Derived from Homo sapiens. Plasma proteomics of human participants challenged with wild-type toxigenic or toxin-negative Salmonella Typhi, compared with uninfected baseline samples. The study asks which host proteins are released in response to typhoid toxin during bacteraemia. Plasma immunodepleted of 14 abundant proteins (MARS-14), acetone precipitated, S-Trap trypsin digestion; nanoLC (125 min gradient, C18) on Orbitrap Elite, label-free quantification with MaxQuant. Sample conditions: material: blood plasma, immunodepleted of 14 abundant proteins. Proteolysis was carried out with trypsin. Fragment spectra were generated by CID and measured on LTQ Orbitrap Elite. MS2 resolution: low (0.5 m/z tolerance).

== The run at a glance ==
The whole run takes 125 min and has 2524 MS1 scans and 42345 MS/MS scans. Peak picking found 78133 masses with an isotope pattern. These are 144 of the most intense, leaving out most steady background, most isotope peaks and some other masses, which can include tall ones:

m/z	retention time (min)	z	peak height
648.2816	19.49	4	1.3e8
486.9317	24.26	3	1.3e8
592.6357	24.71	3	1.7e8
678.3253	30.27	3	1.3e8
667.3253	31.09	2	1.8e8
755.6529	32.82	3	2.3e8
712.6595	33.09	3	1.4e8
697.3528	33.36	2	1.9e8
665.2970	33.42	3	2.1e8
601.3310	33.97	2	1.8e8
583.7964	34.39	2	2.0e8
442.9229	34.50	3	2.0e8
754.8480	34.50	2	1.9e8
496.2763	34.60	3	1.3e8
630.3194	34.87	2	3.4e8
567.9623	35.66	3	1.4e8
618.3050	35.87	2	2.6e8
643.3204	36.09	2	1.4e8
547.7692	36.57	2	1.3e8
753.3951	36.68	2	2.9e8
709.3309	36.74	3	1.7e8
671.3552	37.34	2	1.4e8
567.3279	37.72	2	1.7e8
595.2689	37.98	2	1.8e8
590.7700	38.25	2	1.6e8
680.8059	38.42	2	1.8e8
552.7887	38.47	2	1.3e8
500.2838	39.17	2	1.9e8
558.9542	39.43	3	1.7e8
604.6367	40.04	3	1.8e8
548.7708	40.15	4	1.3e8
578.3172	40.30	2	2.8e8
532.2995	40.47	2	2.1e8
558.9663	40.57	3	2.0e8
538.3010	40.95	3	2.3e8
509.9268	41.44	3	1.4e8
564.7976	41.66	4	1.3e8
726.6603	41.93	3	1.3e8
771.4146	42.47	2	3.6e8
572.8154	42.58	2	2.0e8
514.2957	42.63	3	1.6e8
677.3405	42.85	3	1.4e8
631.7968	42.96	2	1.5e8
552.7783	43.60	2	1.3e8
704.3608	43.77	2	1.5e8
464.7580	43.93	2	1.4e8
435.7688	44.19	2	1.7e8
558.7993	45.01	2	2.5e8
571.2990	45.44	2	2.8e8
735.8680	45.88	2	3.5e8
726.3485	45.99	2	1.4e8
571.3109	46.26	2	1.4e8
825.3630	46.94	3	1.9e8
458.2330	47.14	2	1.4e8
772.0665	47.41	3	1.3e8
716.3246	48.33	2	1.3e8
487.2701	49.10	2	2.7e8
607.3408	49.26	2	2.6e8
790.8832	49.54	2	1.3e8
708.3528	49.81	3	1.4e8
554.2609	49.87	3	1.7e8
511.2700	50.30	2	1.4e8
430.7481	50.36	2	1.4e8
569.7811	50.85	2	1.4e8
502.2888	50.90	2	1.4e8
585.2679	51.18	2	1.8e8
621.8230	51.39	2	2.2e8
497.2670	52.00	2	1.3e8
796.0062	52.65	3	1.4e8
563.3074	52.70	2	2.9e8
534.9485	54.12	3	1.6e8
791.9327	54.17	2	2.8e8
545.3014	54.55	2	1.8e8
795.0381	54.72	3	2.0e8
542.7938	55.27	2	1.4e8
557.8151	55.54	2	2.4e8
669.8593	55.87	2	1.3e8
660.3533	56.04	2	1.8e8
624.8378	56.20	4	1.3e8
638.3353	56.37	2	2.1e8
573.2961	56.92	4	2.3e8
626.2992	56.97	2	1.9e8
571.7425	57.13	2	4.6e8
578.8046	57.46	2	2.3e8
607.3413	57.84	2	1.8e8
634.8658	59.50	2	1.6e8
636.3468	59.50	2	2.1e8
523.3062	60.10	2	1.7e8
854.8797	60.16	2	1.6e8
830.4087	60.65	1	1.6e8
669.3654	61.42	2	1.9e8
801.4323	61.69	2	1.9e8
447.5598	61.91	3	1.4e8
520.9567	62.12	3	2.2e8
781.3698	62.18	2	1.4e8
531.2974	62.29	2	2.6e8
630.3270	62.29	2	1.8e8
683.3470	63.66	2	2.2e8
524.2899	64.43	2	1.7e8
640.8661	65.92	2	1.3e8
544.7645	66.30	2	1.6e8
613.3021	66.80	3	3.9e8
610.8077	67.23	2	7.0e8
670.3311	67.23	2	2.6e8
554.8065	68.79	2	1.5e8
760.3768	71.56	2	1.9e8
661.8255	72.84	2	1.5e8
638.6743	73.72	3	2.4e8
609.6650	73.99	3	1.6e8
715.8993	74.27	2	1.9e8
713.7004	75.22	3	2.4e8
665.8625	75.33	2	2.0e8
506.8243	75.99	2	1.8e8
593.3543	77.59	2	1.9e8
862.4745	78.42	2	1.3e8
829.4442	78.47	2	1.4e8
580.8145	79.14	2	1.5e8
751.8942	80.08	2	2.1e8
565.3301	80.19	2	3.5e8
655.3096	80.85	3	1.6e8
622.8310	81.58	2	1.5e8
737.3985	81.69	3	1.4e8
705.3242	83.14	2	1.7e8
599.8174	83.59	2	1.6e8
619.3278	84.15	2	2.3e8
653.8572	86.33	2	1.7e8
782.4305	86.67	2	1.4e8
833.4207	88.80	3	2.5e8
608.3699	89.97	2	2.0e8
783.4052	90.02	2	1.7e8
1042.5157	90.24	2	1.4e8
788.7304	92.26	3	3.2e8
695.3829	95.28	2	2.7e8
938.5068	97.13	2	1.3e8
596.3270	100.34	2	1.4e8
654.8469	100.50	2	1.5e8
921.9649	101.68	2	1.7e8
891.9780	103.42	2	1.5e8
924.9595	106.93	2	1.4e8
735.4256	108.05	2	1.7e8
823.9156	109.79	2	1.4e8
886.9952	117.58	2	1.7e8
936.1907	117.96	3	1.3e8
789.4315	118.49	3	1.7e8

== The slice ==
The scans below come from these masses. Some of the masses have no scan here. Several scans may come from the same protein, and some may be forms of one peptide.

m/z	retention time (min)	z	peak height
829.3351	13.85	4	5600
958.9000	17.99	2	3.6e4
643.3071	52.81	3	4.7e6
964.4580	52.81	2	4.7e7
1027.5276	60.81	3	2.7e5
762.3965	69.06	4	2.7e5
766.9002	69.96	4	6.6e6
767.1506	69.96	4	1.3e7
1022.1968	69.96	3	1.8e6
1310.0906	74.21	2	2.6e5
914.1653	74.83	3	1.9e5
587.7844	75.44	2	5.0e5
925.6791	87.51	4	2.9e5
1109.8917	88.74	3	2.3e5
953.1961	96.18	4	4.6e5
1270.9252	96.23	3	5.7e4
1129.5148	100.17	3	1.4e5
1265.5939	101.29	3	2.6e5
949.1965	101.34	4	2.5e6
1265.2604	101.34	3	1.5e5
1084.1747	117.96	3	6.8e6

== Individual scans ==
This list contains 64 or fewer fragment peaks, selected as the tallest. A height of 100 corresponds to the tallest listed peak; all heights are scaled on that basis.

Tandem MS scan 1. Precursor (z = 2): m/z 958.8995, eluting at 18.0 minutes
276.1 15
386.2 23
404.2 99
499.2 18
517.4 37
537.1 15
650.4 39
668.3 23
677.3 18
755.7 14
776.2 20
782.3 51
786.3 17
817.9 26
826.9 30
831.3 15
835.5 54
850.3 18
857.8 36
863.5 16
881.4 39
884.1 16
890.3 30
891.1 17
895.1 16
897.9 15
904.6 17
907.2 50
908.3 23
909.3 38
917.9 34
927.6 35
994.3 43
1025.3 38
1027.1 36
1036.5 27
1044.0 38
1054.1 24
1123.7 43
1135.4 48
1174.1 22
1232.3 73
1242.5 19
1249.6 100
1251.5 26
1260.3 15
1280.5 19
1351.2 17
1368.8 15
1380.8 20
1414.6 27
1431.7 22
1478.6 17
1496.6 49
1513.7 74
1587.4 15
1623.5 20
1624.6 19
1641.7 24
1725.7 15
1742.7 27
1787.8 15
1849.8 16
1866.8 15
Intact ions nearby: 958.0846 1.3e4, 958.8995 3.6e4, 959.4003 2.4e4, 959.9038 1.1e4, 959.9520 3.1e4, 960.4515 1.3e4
Match: SC[+57.0215]C[+57.0215]EEQNKVNC[+47.9847]LQTR [0.90]
Protein: Afamin (AFM, P43652)
Assignments: y2 = 276.1, y3-H2O = 386.2, y3 = 404.2, y4-H2O = 499.2, y4 = 517.4, b4 = 537.1, y5 = 668.3, y12++ = 755.7, b6-H2O = 776.2, y6 = 782.3, y13++ = 835.5, y7 = 881.4, b7-H2O = 890.3, b7-H2O M+1 = 891.1, b8 = 1036.5, y9 = 1123.7, b9 = 1135.4, b10 = 1249.6, y10 = 1251.5, y11 = 1380.8, b12-NH3 = 1496.6, b12 = 1513.7, b13-H2O = 1623.5, b13 = 1641.7, b14-NH3 = 1725.7, b14 = 1742.7

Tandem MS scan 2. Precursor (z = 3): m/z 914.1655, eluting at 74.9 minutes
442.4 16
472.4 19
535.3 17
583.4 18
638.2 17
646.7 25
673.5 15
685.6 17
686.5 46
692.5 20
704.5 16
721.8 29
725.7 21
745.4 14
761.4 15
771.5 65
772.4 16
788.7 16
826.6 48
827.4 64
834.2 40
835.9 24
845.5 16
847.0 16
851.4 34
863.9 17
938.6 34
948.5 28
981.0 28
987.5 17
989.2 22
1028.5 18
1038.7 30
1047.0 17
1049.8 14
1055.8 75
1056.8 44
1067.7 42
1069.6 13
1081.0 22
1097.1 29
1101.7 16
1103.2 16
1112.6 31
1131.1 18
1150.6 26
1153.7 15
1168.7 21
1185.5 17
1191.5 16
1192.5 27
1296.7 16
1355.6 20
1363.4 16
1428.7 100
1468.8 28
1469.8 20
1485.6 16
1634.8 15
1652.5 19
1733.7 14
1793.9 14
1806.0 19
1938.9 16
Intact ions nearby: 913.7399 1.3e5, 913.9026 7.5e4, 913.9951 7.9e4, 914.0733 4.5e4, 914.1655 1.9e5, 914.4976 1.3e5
Match: KTQILVGVNKDEGTAFLVYGAPGFSK selected as M+1 [0.85]
Protein: Cholinesterase (BCHE, P06276)
Assignments: y5 = 535.3, y20+++ = 686.5, y8 = 826.6, b16++ = 851.4, b18-H2O++ = 948.5, y10 = 1038.7, b20++ = 1067.7, y21-H2O++ = 1069.6, b21++ = 1103.2, a11 or y11-NH3 = 1168.7, y11 = 1185.5, y23++ = 1191.5

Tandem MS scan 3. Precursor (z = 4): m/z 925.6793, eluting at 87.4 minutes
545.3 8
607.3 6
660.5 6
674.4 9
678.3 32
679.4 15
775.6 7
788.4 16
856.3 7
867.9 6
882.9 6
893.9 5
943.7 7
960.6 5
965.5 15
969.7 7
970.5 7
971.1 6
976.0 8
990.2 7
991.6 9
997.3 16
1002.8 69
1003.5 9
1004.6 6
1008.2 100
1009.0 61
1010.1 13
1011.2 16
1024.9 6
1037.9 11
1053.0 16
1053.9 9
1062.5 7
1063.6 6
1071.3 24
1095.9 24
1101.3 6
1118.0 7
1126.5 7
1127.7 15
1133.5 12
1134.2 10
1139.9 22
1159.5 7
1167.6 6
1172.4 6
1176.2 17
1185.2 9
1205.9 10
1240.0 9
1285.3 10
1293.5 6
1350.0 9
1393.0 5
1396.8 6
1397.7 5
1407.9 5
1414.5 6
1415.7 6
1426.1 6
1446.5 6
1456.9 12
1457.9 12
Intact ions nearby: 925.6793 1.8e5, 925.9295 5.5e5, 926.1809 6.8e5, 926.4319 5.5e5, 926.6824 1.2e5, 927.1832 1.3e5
Match: ADKTYVPPPFSQDLFTFHADMC[+57.0215]QSQNEELQR [0.99]
Protein: Afamin (AFM, P43652)
Assignments: y4 = 545.3, y5 = 674.4, b6 = 678.3, b6 M+1 = 679.4, y6 = 788.4, y16++ = 997.3, y8 = 1003.5, y8 M+1 = 1004.6, y25+++ = 1008.2, y17++ = 1071.3, y27+++ or b28+++ = 1095.9, y18++ = 1127.7, b29+++ = 1133.5, b20++ = 1139.9, y19-H2O++ or b30+++ = 1176.2, y19++ = 1185.2, y20-H2O++ = 1240.0, b22++ = 1285.3, b25++ = 1456.9

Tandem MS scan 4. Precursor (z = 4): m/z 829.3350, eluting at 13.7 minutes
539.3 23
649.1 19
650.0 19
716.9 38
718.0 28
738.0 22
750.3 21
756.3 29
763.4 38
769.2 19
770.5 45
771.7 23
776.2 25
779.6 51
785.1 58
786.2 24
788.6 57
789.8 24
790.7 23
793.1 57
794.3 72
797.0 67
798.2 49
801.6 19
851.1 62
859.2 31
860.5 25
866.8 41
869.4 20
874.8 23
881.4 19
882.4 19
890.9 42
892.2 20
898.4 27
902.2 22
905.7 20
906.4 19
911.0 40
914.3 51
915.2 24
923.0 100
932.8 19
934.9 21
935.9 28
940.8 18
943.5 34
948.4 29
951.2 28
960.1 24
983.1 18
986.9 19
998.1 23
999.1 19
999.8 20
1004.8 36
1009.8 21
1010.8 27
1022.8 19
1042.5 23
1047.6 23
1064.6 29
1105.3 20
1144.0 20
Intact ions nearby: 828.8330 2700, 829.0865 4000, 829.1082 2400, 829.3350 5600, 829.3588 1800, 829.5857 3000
Match: unassigned

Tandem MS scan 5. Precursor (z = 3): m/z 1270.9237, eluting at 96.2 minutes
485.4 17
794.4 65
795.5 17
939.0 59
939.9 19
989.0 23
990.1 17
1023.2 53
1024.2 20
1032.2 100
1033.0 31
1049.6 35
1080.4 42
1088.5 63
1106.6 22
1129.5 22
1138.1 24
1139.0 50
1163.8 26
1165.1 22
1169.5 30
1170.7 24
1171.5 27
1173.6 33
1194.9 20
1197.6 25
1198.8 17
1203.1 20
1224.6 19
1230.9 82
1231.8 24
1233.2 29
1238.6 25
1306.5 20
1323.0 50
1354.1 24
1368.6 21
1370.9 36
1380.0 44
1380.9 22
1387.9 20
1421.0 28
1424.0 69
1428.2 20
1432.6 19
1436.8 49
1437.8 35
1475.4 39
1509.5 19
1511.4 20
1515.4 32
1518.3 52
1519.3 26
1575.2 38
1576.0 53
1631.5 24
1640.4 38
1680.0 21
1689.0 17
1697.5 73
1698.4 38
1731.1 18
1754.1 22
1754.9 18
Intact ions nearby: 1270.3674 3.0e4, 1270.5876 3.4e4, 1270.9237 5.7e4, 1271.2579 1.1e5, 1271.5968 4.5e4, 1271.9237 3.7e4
Match: GM[+15.9949]VLDENYNNLANAVISVSGINHDVTSGDHGDYFR selected as M+1 [0.80]
Protein: Carboxypeptidase N catalytic chain (CPN1, P15169), if the peptide is right
Assignments: y3 = 485.4, y6 = 794.4, y6 M+1 = 795.5, y17++ = 939.0, y19++ = 1032.2, y20++ = 1088.5, y21++ = 1138.1, b33+++ or y32-H2O+++ = 1163.8, y32+++ = 1169.5, y22++ = 1173.6, y23++ = 1230.9, y25++ = 1323.0, y12 = 1368.6, y26++ = 1380.0, y27++ = 1436.8, y28++ = 1518.3, y29++ = 1575.2, y31++ = 1697.5, y32++ = 1754.1

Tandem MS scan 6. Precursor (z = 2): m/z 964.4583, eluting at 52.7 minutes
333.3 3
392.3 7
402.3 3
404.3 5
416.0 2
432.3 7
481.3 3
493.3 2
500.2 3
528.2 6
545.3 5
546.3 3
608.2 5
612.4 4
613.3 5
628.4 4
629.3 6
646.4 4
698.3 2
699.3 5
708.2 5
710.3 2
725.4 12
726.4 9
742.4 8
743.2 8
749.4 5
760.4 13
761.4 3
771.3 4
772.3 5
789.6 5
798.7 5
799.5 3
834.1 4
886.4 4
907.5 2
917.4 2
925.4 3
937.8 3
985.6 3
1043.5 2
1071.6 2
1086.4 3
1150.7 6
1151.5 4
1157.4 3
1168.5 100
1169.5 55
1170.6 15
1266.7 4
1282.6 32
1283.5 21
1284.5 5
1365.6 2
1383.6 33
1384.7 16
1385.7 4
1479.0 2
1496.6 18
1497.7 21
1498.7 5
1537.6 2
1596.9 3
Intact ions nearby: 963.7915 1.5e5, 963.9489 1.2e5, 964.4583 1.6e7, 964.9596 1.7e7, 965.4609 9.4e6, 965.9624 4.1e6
Match: FNAVLTNPQGDYDTSTGK [0.99]
Protein: Complement C1q subcomponent subunit C (C1QC, P02747)
Assignments: b3 = 333.3, y4 = 392.3, a4 = 404.3, b4 = 432.3, y5 = 493.3, b5-NH3 = 528.2, b5 = 545.3, y6 = 608.2, b6-H2O = 628.4, b6-NH3 = 629.3, b6 = 646.4, b7-H2O = 742.4, b7-NH3 = 743.2, b7 = 760.4, b7 M+1 = 761.4, y7 = 771.3, y16++ = 834.1, y8 = 886.4, y9-H2O = 925.4, b9 = 985.6, y10 = 1071.6, y11-NH3 = 1151.5, b11 = 1157.4, y11 = 1168.5, y11 M+1 = 1169.5, y12 = 1282.6, y12 M+1 = 1283.5, y13-H2O = 1365.6, y13 = 1383.6, y13 M+1 = 1384.7, y14 = 1496.6, y14 M+1 = 1497.7

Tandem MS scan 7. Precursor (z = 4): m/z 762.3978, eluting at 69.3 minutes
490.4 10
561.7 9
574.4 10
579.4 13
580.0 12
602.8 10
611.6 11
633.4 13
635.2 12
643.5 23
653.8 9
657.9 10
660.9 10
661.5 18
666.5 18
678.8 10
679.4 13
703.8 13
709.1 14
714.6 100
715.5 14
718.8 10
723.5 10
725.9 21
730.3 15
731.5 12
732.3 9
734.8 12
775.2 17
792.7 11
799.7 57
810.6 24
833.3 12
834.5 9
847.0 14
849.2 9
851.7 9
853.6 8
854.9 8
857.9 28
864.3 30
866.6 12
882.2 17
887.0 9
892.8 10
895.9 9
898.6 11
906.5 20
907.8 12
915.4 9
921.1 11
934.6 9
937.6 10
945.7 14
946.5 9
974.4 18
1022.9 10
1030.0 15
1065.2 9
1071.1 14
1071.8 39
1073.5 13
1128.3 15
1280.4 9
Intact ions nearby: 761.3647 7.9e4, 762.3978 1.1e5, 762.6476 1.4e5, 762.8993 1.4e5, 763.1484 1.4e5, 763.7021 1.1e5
Match: IHILPSMNPD[-18.0106]GYEVAAAQGPNKPGYLVGR [0.70]; alternatively IHILPSMNPDGYE[-18.0106]VAAAQGPNKPGYLVGR [0.15]
Protein: Carboxypeptidase N catalytic chain (CPN1, P15169)
Assignments for the first candidate: b5 = 574.4, b11++ or y11++ = 579.4, b12++ = 660.9, b6 = 661.5, y14++ or y21+++ = 714.6, y16++ = 799.7, b15++ = 810.6, y17++ = 864.3, b8 = 906.5, y18++ or b18++ = 945.7, y19++ or b19++ = 974.4, y20++ or b20++ = 1022.9, y22++ = 1128.3

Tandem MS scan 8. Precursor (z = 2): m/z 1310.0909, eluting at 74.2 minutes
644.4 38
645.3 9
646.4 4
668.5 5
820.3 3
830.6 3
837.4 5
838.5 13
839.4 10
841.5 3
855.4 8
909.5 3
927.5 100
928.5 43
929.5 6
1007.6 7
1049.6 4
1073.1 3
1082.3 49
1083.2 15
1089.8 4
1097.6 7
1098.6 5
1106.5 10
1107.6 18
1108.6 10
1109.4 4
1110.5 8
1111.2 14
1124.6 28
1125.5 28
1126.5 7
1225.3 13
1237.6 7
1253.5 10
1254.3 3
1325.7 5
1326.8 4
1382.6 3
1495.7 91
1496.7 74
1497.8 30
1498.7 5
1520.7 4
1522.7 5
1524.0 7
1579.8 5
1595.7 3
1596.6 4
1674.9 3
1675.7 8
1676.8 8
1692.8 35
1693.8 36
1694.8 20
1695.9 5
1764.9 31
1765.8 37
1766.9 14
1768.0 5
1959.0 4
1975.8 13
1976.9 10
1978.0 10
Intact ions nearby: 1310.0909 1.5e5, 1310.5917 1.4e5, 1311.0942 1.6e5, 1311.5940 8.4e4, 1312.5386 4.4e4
Match: unknown

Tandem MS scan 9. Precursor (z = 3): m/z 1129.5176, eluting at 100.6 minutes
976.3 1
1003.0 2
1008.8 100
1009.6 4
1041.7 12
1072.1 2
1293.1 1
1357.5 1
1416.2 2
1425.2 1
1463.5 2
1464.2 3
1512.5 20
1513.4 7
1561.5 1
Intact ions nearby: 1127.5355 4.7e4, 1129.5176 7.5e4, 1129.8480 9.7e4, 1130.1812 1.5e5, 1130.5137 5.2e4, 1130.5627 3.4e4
Match: TYVPPPFSQDLFTFHADMC[+57.0215]QSQNEELQR selected as M+1 [0.40]; alternatively TYVPPPFSQDLFTFHADMC[+57.0215]QSQN[+0.9840]EELQR [0.05]
Protein: Afamin (AFM, P43652), if the peptide is right
Assignments for the first candidate: none

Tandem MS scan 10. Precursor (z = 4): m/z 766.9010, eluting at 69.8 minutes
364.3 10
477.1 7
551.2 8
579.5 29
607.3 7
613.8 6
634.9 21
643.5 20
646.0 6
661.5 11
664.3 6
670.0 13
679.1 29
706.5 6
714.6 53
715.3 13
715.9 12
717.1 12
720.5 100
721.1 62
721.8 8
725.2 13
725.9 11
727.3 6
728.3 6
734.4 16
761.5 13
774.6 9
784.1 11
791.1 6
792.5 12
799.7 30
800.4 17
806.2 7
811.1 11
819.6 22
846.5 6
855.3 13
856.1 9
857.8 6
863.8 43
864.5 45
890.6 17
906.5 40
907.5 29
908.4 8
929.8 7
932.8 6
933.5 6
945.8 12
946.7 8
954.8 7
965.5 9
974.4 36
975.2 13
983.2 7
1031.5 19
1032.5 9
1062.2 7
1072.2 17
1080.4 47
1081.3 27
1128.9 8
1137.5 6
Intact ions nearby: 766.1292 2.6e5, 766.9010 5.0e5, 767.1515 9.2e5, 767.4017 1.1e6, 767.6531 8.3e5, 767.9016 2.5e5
Match: IHILPSMNPDGYEVAAAQGPNKPGYLVGR [0.99]
Protein: Carboxypeptidase N catalytic chain (CPN1, P15169)
Assignments: b3 = 364.3, y11++ or b11-H2O++ = 579.5, y5 = 607.3, y12++ or b6-H2O = 643.5, b6 = 661.5, y6 = 664.3, b12++ = 670.0, y13++ = 679.1, y14++ = 714.6, y21+++ = 720.5, b13++ = 734.4, y7 = 761.5, b14++ = 784.1, b7 = 792.5, y16++ = 799.7, b15++ = 819.6, y17++ or y25+++ = 863.8, b17++ = 890.6, b8 = 906.5, b8 M+1 = 907.5, y18++ or b18-H2O++ = 945.8, y19++ = 974.4, b19++ = 983.2, y20++ or b20++ = 1031.5, y21++ = 1080.4

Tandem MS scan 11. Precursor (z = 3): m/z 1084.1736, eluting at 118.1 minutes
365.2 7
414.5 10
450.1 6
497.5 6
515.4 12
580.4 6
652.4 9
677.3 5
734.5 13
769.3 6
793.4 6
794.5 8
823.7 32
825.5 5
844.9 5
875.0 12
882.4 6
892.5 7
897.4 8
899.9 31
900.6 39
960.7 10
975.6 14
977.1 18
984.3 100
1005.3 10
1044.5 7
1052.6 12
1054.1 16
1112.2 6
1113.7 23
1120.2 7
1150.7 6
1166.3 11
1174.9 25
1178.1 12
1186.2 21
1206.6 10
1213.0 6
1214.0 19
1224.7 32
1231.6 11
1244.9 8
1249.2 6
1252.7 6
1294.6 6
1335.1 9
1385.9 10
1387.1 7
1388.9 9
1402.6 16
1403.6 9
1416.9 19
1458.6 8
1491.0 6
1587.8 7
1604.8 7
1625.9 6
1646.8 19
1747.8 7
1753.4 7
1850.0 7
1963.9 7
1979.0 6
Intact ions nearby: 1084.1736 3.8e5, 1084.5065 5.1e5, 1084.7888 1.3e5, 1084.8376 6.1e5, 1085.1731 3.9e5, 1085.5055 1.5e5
Match: TAGYGINILGMDPLSTPFDNEFYN[+0.9840]GLC[+57.0215]NR [0.30]; alternatively TAGYGINILGMDPLSTPFDNEFYNGLC[+57.0215]N[+0.9840]R [0.10]
Protein: Complement component C9 (C9, P02748), if the peptide is right
Assignments for the first candidate: a4 = 365.2, b5 = 450.1, b13++ = 652.4, b7 = 677.3, y6 = 734.5, y13++ = 823.7, y7 = 897.4, b10 = 960.7, y8 = 1044.5, y20++ = 1174.9, b12 = 1206.6, y11 = 1402.6, y11 M+1 = 1403.6, b14 = 1416.9, b16-NH3 = 1587.8, b16 = 1604.8, y13 = 1646.8, y14 = 1747.8

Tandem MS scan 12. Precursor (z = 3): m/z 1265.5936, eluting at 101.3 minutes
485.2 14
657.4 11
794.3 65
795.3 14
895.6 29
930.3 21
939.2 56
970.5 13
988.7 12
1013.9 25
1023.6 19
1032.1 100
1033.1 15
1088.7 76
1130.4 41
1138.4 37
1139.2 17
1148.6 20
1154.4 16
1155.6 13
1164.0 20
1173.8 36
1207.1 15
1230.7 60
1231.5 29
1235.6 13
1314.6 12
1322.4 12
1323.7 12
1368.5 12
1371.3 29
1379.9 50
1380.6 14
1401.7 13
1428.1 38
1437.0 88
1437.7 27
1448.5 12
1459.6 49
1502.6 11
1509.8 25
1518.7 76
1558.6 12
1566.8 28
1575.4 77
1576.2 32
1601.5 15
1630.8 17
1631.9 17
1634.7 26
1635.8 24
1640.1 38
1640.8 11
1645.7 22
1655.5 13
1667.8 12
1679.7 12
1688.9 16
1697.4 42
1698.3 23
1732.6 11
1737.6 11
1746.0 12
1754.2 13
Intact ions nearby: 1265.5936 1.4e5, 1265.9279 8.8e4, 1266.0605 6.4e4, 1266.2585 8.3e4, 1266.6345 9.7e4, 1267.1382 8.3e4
Match: GMVLDENYNNLANAVISVSGINHDVTSGDHGDYFR selected as M+1 [0.80]
Protein: Carboxypeptidase N catalytic chain (CPN1, P15169), if the peptide is right
Assignments: y3 = 485.2, y5 = 657.4, y6 = 794.3, y6 M+1 = 795.3, y16++ = 895.6, y17++ = 939.2, y18++ = 988.7, y19++ = 1032.1, y20++ = 1088.7, y21++ = 1138.4, y10 = 1154.4, y10 M+1 = 1155.6, y22++ = 1173.8, y23++ = 1230.7, y11-H2O or a11 = 1235.6, y12 = 1368.5, y26++ = 1379.9, y27++ = 1437.0, b13 = 1448.5, b14-NH3 = 1502.6, y28++ = 1518.7, y29++ = 1575.4, y30-H2O++ = 1630.8, y30++ = 1640.1, b32++ = 1655.5, y31++ = 1697.4, y15 = 1732.6, y32++ = 1754.2

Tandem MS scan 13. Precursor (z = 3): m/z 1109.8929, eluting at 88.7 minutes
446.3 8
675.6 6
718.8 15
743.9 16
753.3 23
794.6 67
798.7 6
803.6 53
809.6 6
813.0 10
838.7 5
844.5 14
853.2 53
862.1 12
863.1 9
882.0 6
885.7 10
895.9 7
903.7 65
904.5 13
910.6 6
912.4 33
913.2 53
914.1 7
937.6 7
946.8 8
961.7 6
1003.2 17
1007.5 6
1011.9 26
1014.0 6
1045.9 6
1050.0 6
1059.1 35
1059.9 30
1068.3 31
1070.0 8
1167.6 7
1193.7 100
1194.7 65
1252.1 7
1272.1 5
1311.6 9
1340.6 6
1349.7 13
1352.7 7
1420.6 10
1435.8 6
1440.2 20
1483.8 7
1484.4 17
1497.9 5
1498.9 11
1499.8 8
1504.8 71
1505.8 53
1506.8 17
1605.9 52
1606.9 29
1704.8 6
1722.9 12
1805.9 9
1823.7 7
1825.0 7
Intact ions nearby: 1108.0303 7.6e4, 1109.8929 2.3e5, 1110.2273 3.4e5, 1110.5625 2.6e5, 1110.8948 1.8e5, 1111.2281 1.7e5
Match: unknown

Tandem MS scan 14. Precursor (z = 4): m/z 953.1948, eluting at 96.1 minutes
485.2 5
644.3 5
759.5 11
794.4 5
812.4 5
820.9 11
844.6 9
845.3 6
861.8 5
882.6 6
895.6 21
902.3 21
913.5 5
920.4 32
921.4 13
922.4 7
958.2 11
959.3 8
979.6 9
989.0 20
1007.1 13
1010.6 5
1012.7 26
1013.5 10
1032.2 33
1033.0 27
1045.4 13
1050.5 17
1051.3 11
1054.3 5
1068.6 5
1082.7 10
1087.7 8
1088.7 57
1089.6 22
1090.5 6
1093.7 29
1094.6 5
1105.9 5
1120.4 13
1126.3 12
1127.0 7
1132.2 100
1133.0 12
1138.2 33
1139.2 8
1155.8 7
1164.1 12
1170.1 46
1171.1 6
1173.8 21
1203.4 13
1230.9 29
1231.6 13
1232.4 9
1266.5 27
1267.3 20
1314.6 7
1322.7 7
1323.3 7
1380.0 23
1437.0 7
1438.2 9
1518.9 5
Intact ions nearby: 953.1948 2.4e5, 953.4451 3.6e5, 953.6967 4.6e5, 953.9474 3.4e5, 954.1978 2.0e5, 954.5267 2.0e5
Match: GM[+15.9949]VLDENYNNLANAVISVSGINHDVTSGDHGDYFR [0.90]
Protein: Carboxypeptidase N catalytic chain (CPN1, P15169)
Assignments: y3 = 485.2, y6 = 794.4, y23+++ = 820.9, y24+++ = 844.6, y16++ = 895.6, y26+++ or b8-H2O = 920.4, y27+++ or b18-H2O++ = 958.2, y18-H2O++ = 979.6, y28+++ = 1012.7, y19++ = 1032.2, y29+++ = 1050.5, y20++ = 1088.7, y30+++ = 1093.7, y31+++ = 1132.2, y21++ = 1138.2, y22++ = 1173.8, y23++ = 1230.9, y24++ = 1266.5, y26++ = 1380.0, y27++ = 1437.0

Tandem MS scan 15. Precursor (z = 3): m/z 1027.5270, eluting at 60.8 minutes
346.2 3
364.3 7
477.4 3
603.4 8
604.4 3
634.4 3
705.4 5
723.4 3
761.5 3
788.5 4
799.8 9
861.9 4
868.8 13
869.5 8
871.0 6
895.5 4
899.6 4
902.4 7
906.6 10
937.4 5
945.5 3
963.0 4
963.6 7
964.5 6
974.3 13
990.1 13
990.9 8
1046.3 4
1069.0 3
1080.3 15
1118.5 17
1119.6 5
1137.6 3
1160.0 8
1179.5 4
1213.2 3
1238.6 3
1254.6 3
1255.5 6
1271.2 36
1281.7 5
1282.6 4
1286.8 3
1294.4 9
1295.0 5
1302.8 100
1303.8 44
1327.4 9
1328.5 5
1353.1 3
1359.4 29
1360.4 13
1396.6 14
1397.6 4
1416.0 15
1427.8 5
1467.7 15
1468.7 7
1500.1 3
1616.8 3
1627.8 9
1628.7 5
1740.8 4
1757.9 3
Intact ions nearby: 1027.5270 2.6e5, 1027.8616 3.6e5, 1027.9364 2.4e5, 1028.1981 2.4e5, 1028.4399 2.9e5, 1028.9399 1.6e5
Match: IHILPSM[+15.9949]NPDGYEVAAAQGPNKPGYLVGR [0.35]
Protein: Carboxypeptidase N catalytic chain (CPN1, P15169), if the peptide is right
Assignments: b3-H2O = 346.2, b3 = 364.3, b4 = 477.4, y7 = 761.5, y16++ = 799.8, y25+++ = 868.8, y26+++ = 906.6, y18++ = 945.5, y19++ = 974.3, y28+++ = 990.1, y21++ = 1080.3, y25-NH3++ = 1294.4, y25++ = 1302.8, y26++ = 1359.4, y27++ = 1416.0, y14 = 1427.8

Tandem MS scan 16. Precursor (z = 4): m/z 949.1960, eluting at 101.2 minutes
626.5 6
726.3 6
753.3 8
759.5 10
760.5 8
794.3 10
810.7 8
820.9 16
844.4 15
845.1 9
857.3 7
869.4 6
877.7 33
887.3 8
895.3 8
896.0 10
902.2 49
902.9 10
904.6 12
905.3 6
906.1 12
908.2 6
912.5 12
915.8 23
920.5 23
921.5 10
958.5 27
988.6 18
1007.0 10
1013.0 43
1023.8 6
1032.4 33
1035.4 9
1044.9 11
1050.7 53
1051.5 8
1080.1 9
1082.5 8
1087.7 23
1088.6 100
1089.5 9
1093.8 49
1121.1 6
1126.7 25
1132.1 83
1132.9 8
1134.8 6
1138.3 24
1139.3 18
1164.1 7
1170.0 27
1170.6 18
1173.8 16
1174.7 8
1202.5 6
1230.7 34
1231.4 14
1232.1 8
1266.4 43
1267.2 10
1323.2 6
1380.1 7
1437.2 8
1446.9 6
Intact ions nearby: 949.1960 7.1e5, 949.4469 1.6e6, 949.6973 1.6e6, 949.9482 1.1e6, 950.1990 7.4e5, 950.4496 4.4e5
Against scan 14, this peptide measures about 16.00 Da lighter. Recurring here: scan 14's y21++, y22++, y23++, y23+++, y24++, y29+++, y30+++ and y31+++.
Match: GMVLDENYNNLANAVISVSGINHDVTSGDHGDYFR [0.99]
Protein: Carboxypeptidase N catalytic chain (CPN1, P15169)
Assignments: y17+++ = 626.5, y20+++ = 726.3, b7 or y21+++ = 759.5, y6 = 794.3, y23+++ = 820.9, b8-NH3 = 905.3, y26+++ = 920.5, y18++ = 988.6, y19++ = 1032.4, y9-H2O = 1035.4, y29+++ = 1050.7, y20++ = 1088.6, y30+++ = 1093.8, y31+++ = 1132.1, y21++ = 1138.3, y22++ = 1173.8, y23++ = 1230.7, y24++ = 1266.4

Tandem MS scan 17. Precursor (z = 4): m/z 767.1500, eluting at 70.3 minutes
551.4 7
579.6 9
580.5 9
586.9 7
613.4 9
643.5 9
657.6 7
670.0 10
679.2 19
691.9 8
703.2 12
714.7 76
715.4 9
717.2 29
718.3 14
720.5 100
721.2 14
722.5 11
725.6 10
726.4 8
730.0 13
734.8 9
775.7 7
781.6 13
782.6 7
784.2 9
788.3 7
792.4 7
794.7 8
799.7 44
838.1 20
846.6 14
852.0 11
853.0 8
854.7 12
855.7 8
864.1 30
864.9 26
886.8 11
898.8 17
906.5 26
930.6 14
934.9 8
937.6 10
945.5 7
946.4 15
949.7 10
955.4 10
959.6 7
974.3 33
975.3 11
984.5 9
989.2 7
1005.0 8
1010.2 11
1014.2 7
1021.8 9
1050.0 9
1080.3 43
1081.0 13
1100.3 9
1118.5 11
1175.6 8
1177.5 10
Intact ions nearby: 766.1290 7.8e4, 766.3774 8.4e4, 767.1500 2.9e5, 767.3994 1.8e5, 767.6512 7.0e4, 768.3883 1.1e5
Match: IHILPSMNPDGYEVAAAQGPNKPGYLVGR selected as M+1 [0.90]
Protein: Carboxypeptidase N catalytic chain (CPN1, P15169)
Assignments: b6-H2O or y12++ = 643.5, b12++ = 670.0, y14++ = 714.7, y21+++ = 720.5, b14++ = 784.2, b7 = 792.4, y16++ = 799.7, y17++ = 864.1, b8 = 906.5, y19++ = 974.3, y21++ = 1080.3, b10 = 1118.5, b11 = 1175.6

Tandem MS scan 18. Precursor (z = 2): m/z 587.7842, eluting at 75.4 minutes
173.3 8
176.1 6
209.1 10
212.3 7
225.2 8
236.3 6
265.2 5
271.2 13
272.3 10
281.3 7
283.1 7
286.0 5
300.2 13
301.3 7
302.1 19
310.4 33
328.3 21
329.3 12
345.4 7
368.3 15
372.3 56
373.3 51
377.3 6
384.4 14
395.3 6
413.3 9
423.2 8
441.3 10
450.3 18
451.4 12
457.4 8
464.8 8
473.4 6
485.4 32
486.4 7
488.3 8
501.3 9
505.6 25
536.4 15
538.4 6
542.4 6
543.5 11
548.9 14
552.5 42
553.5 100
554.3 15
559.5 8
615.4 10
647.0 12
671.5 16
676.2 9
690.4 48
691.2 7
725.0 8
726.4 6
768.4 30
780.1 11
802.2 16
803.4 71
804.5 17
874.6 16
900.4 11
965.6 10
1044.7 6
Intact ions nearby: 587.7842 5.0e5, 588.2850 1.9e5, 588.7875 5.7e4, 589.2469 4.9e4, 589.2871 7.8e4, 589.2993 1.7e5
Match: [+27.9949]-IC[+57.0215]AMEGLPQK [0.90]
Protein: Afamin (AFM, P43652)
Assignments: b2 = 302.1, a3 = 345.4, y3 = 372.3, y4 = 485.4, y5 = 542.4, b5-H2O = 615.4, y6 = 671.5, b6 = 690.4, b6 M+1 = 691.2, y7 = 802.2, b7 = 803.4, b7 M+1 = 804.5, b8 = 900.4

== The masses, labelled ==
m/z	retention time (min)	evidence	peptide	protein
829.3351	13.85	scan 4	no label	-
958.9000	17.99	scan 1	SC[+57.0215]C[+57.0215]EEQNKVNC[+47.9847]LQTR	AFM
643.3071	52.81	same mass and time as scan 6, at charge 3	FNAVLTNPQGDYDTSTGK	C1QC
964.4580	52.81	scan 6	FNAVLTNPQGDYDTSTGK	C1QC
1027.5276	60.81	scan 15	IHILPSM[+15.9949]NPDGYEVAAAQGPNKPGYLVGR (only a guess)	CPN1, if the peptide is right
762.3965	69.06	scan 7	IHILPSMNPD[-18.0106]GYEVAAAQGPNKPGYLVGR (site uncertain)	CPN1
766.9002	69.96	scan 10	IHILPSMNPDGYEVAAAQGPNKPGYLVGR	CPN1
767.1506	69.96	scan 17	IHILPSMNPDGYEVAAAQGPNKPGYLVGR selected as M+1	CPN1
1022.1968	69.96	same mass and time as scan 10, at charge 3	IHILPSMNPDGYEVAAAQGPNKPGYLVGR	CPN1
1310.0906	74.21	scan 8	no label	-
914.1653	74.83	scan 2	KTQILVGVNKDEGTAFLVYGAPGFSK selected as M+1	BCHE
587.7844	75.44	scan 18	[+27.9949]-IC[+57.0215]AMEGLPQK	AFM
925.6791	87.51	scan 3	ADKTYVPPPFSQDLFTFHADMC[+57.0215]QSQNEELQR	AFM
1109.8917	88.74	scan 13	no label	-
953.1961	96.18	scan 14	GM[+15.9949]VLDENYNNLANAVISVSGINHDVTSGDHGDYFR	CPN1
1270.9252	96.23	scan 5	GM[+15.9949]VLDENYNNLANAVISVSGINHDVTSGDHGDYFR selected as M+1 (uncertain)	CPN1, if the peptide is right
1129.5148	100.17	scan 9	TYVPPPFSQDLFTFHADMC[+57.0215]QSQNEELQR selected as M+1 (only a guess)	AFM, if the peptide is right
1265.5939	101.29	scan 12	GMVLDENYNNLANAVISVSGINHDVTSGDHGDYFR selected as M+1 (uncertain)	CPN1, if the peptide is right
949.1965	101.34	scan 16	GMVLDENYNNLANAVISVSGINHDVTSGDHGDYFR	CPN1
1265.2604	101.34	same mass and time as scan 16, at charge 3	GMVLDENYNNLANAVISVSGINHDVTSGDHGDYFR	CPN1
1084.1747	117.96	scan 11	TAGYGINILGMDPLSTPFDNEFYN[+0.9840]GLC[+57.0215]NR (only a guess)	C9, if the peptide is right

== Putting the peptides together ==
- Scans 1, 3 and 18: 3 peptides of Afamin (AFM, P43652). These scans cover residues 98-107, 191-205 and 515-545 of its 599 residues. Scan 9 may belong here too.
- Scans 7, 10, 14, 16 and 17: 2 peptides of Carboxypeptidase N catalytic chain (CPN1, P15169). These scans cover residues 123-151 and 344-378 of its 458 residues. Scans 5, 12 and 15 may belong here too.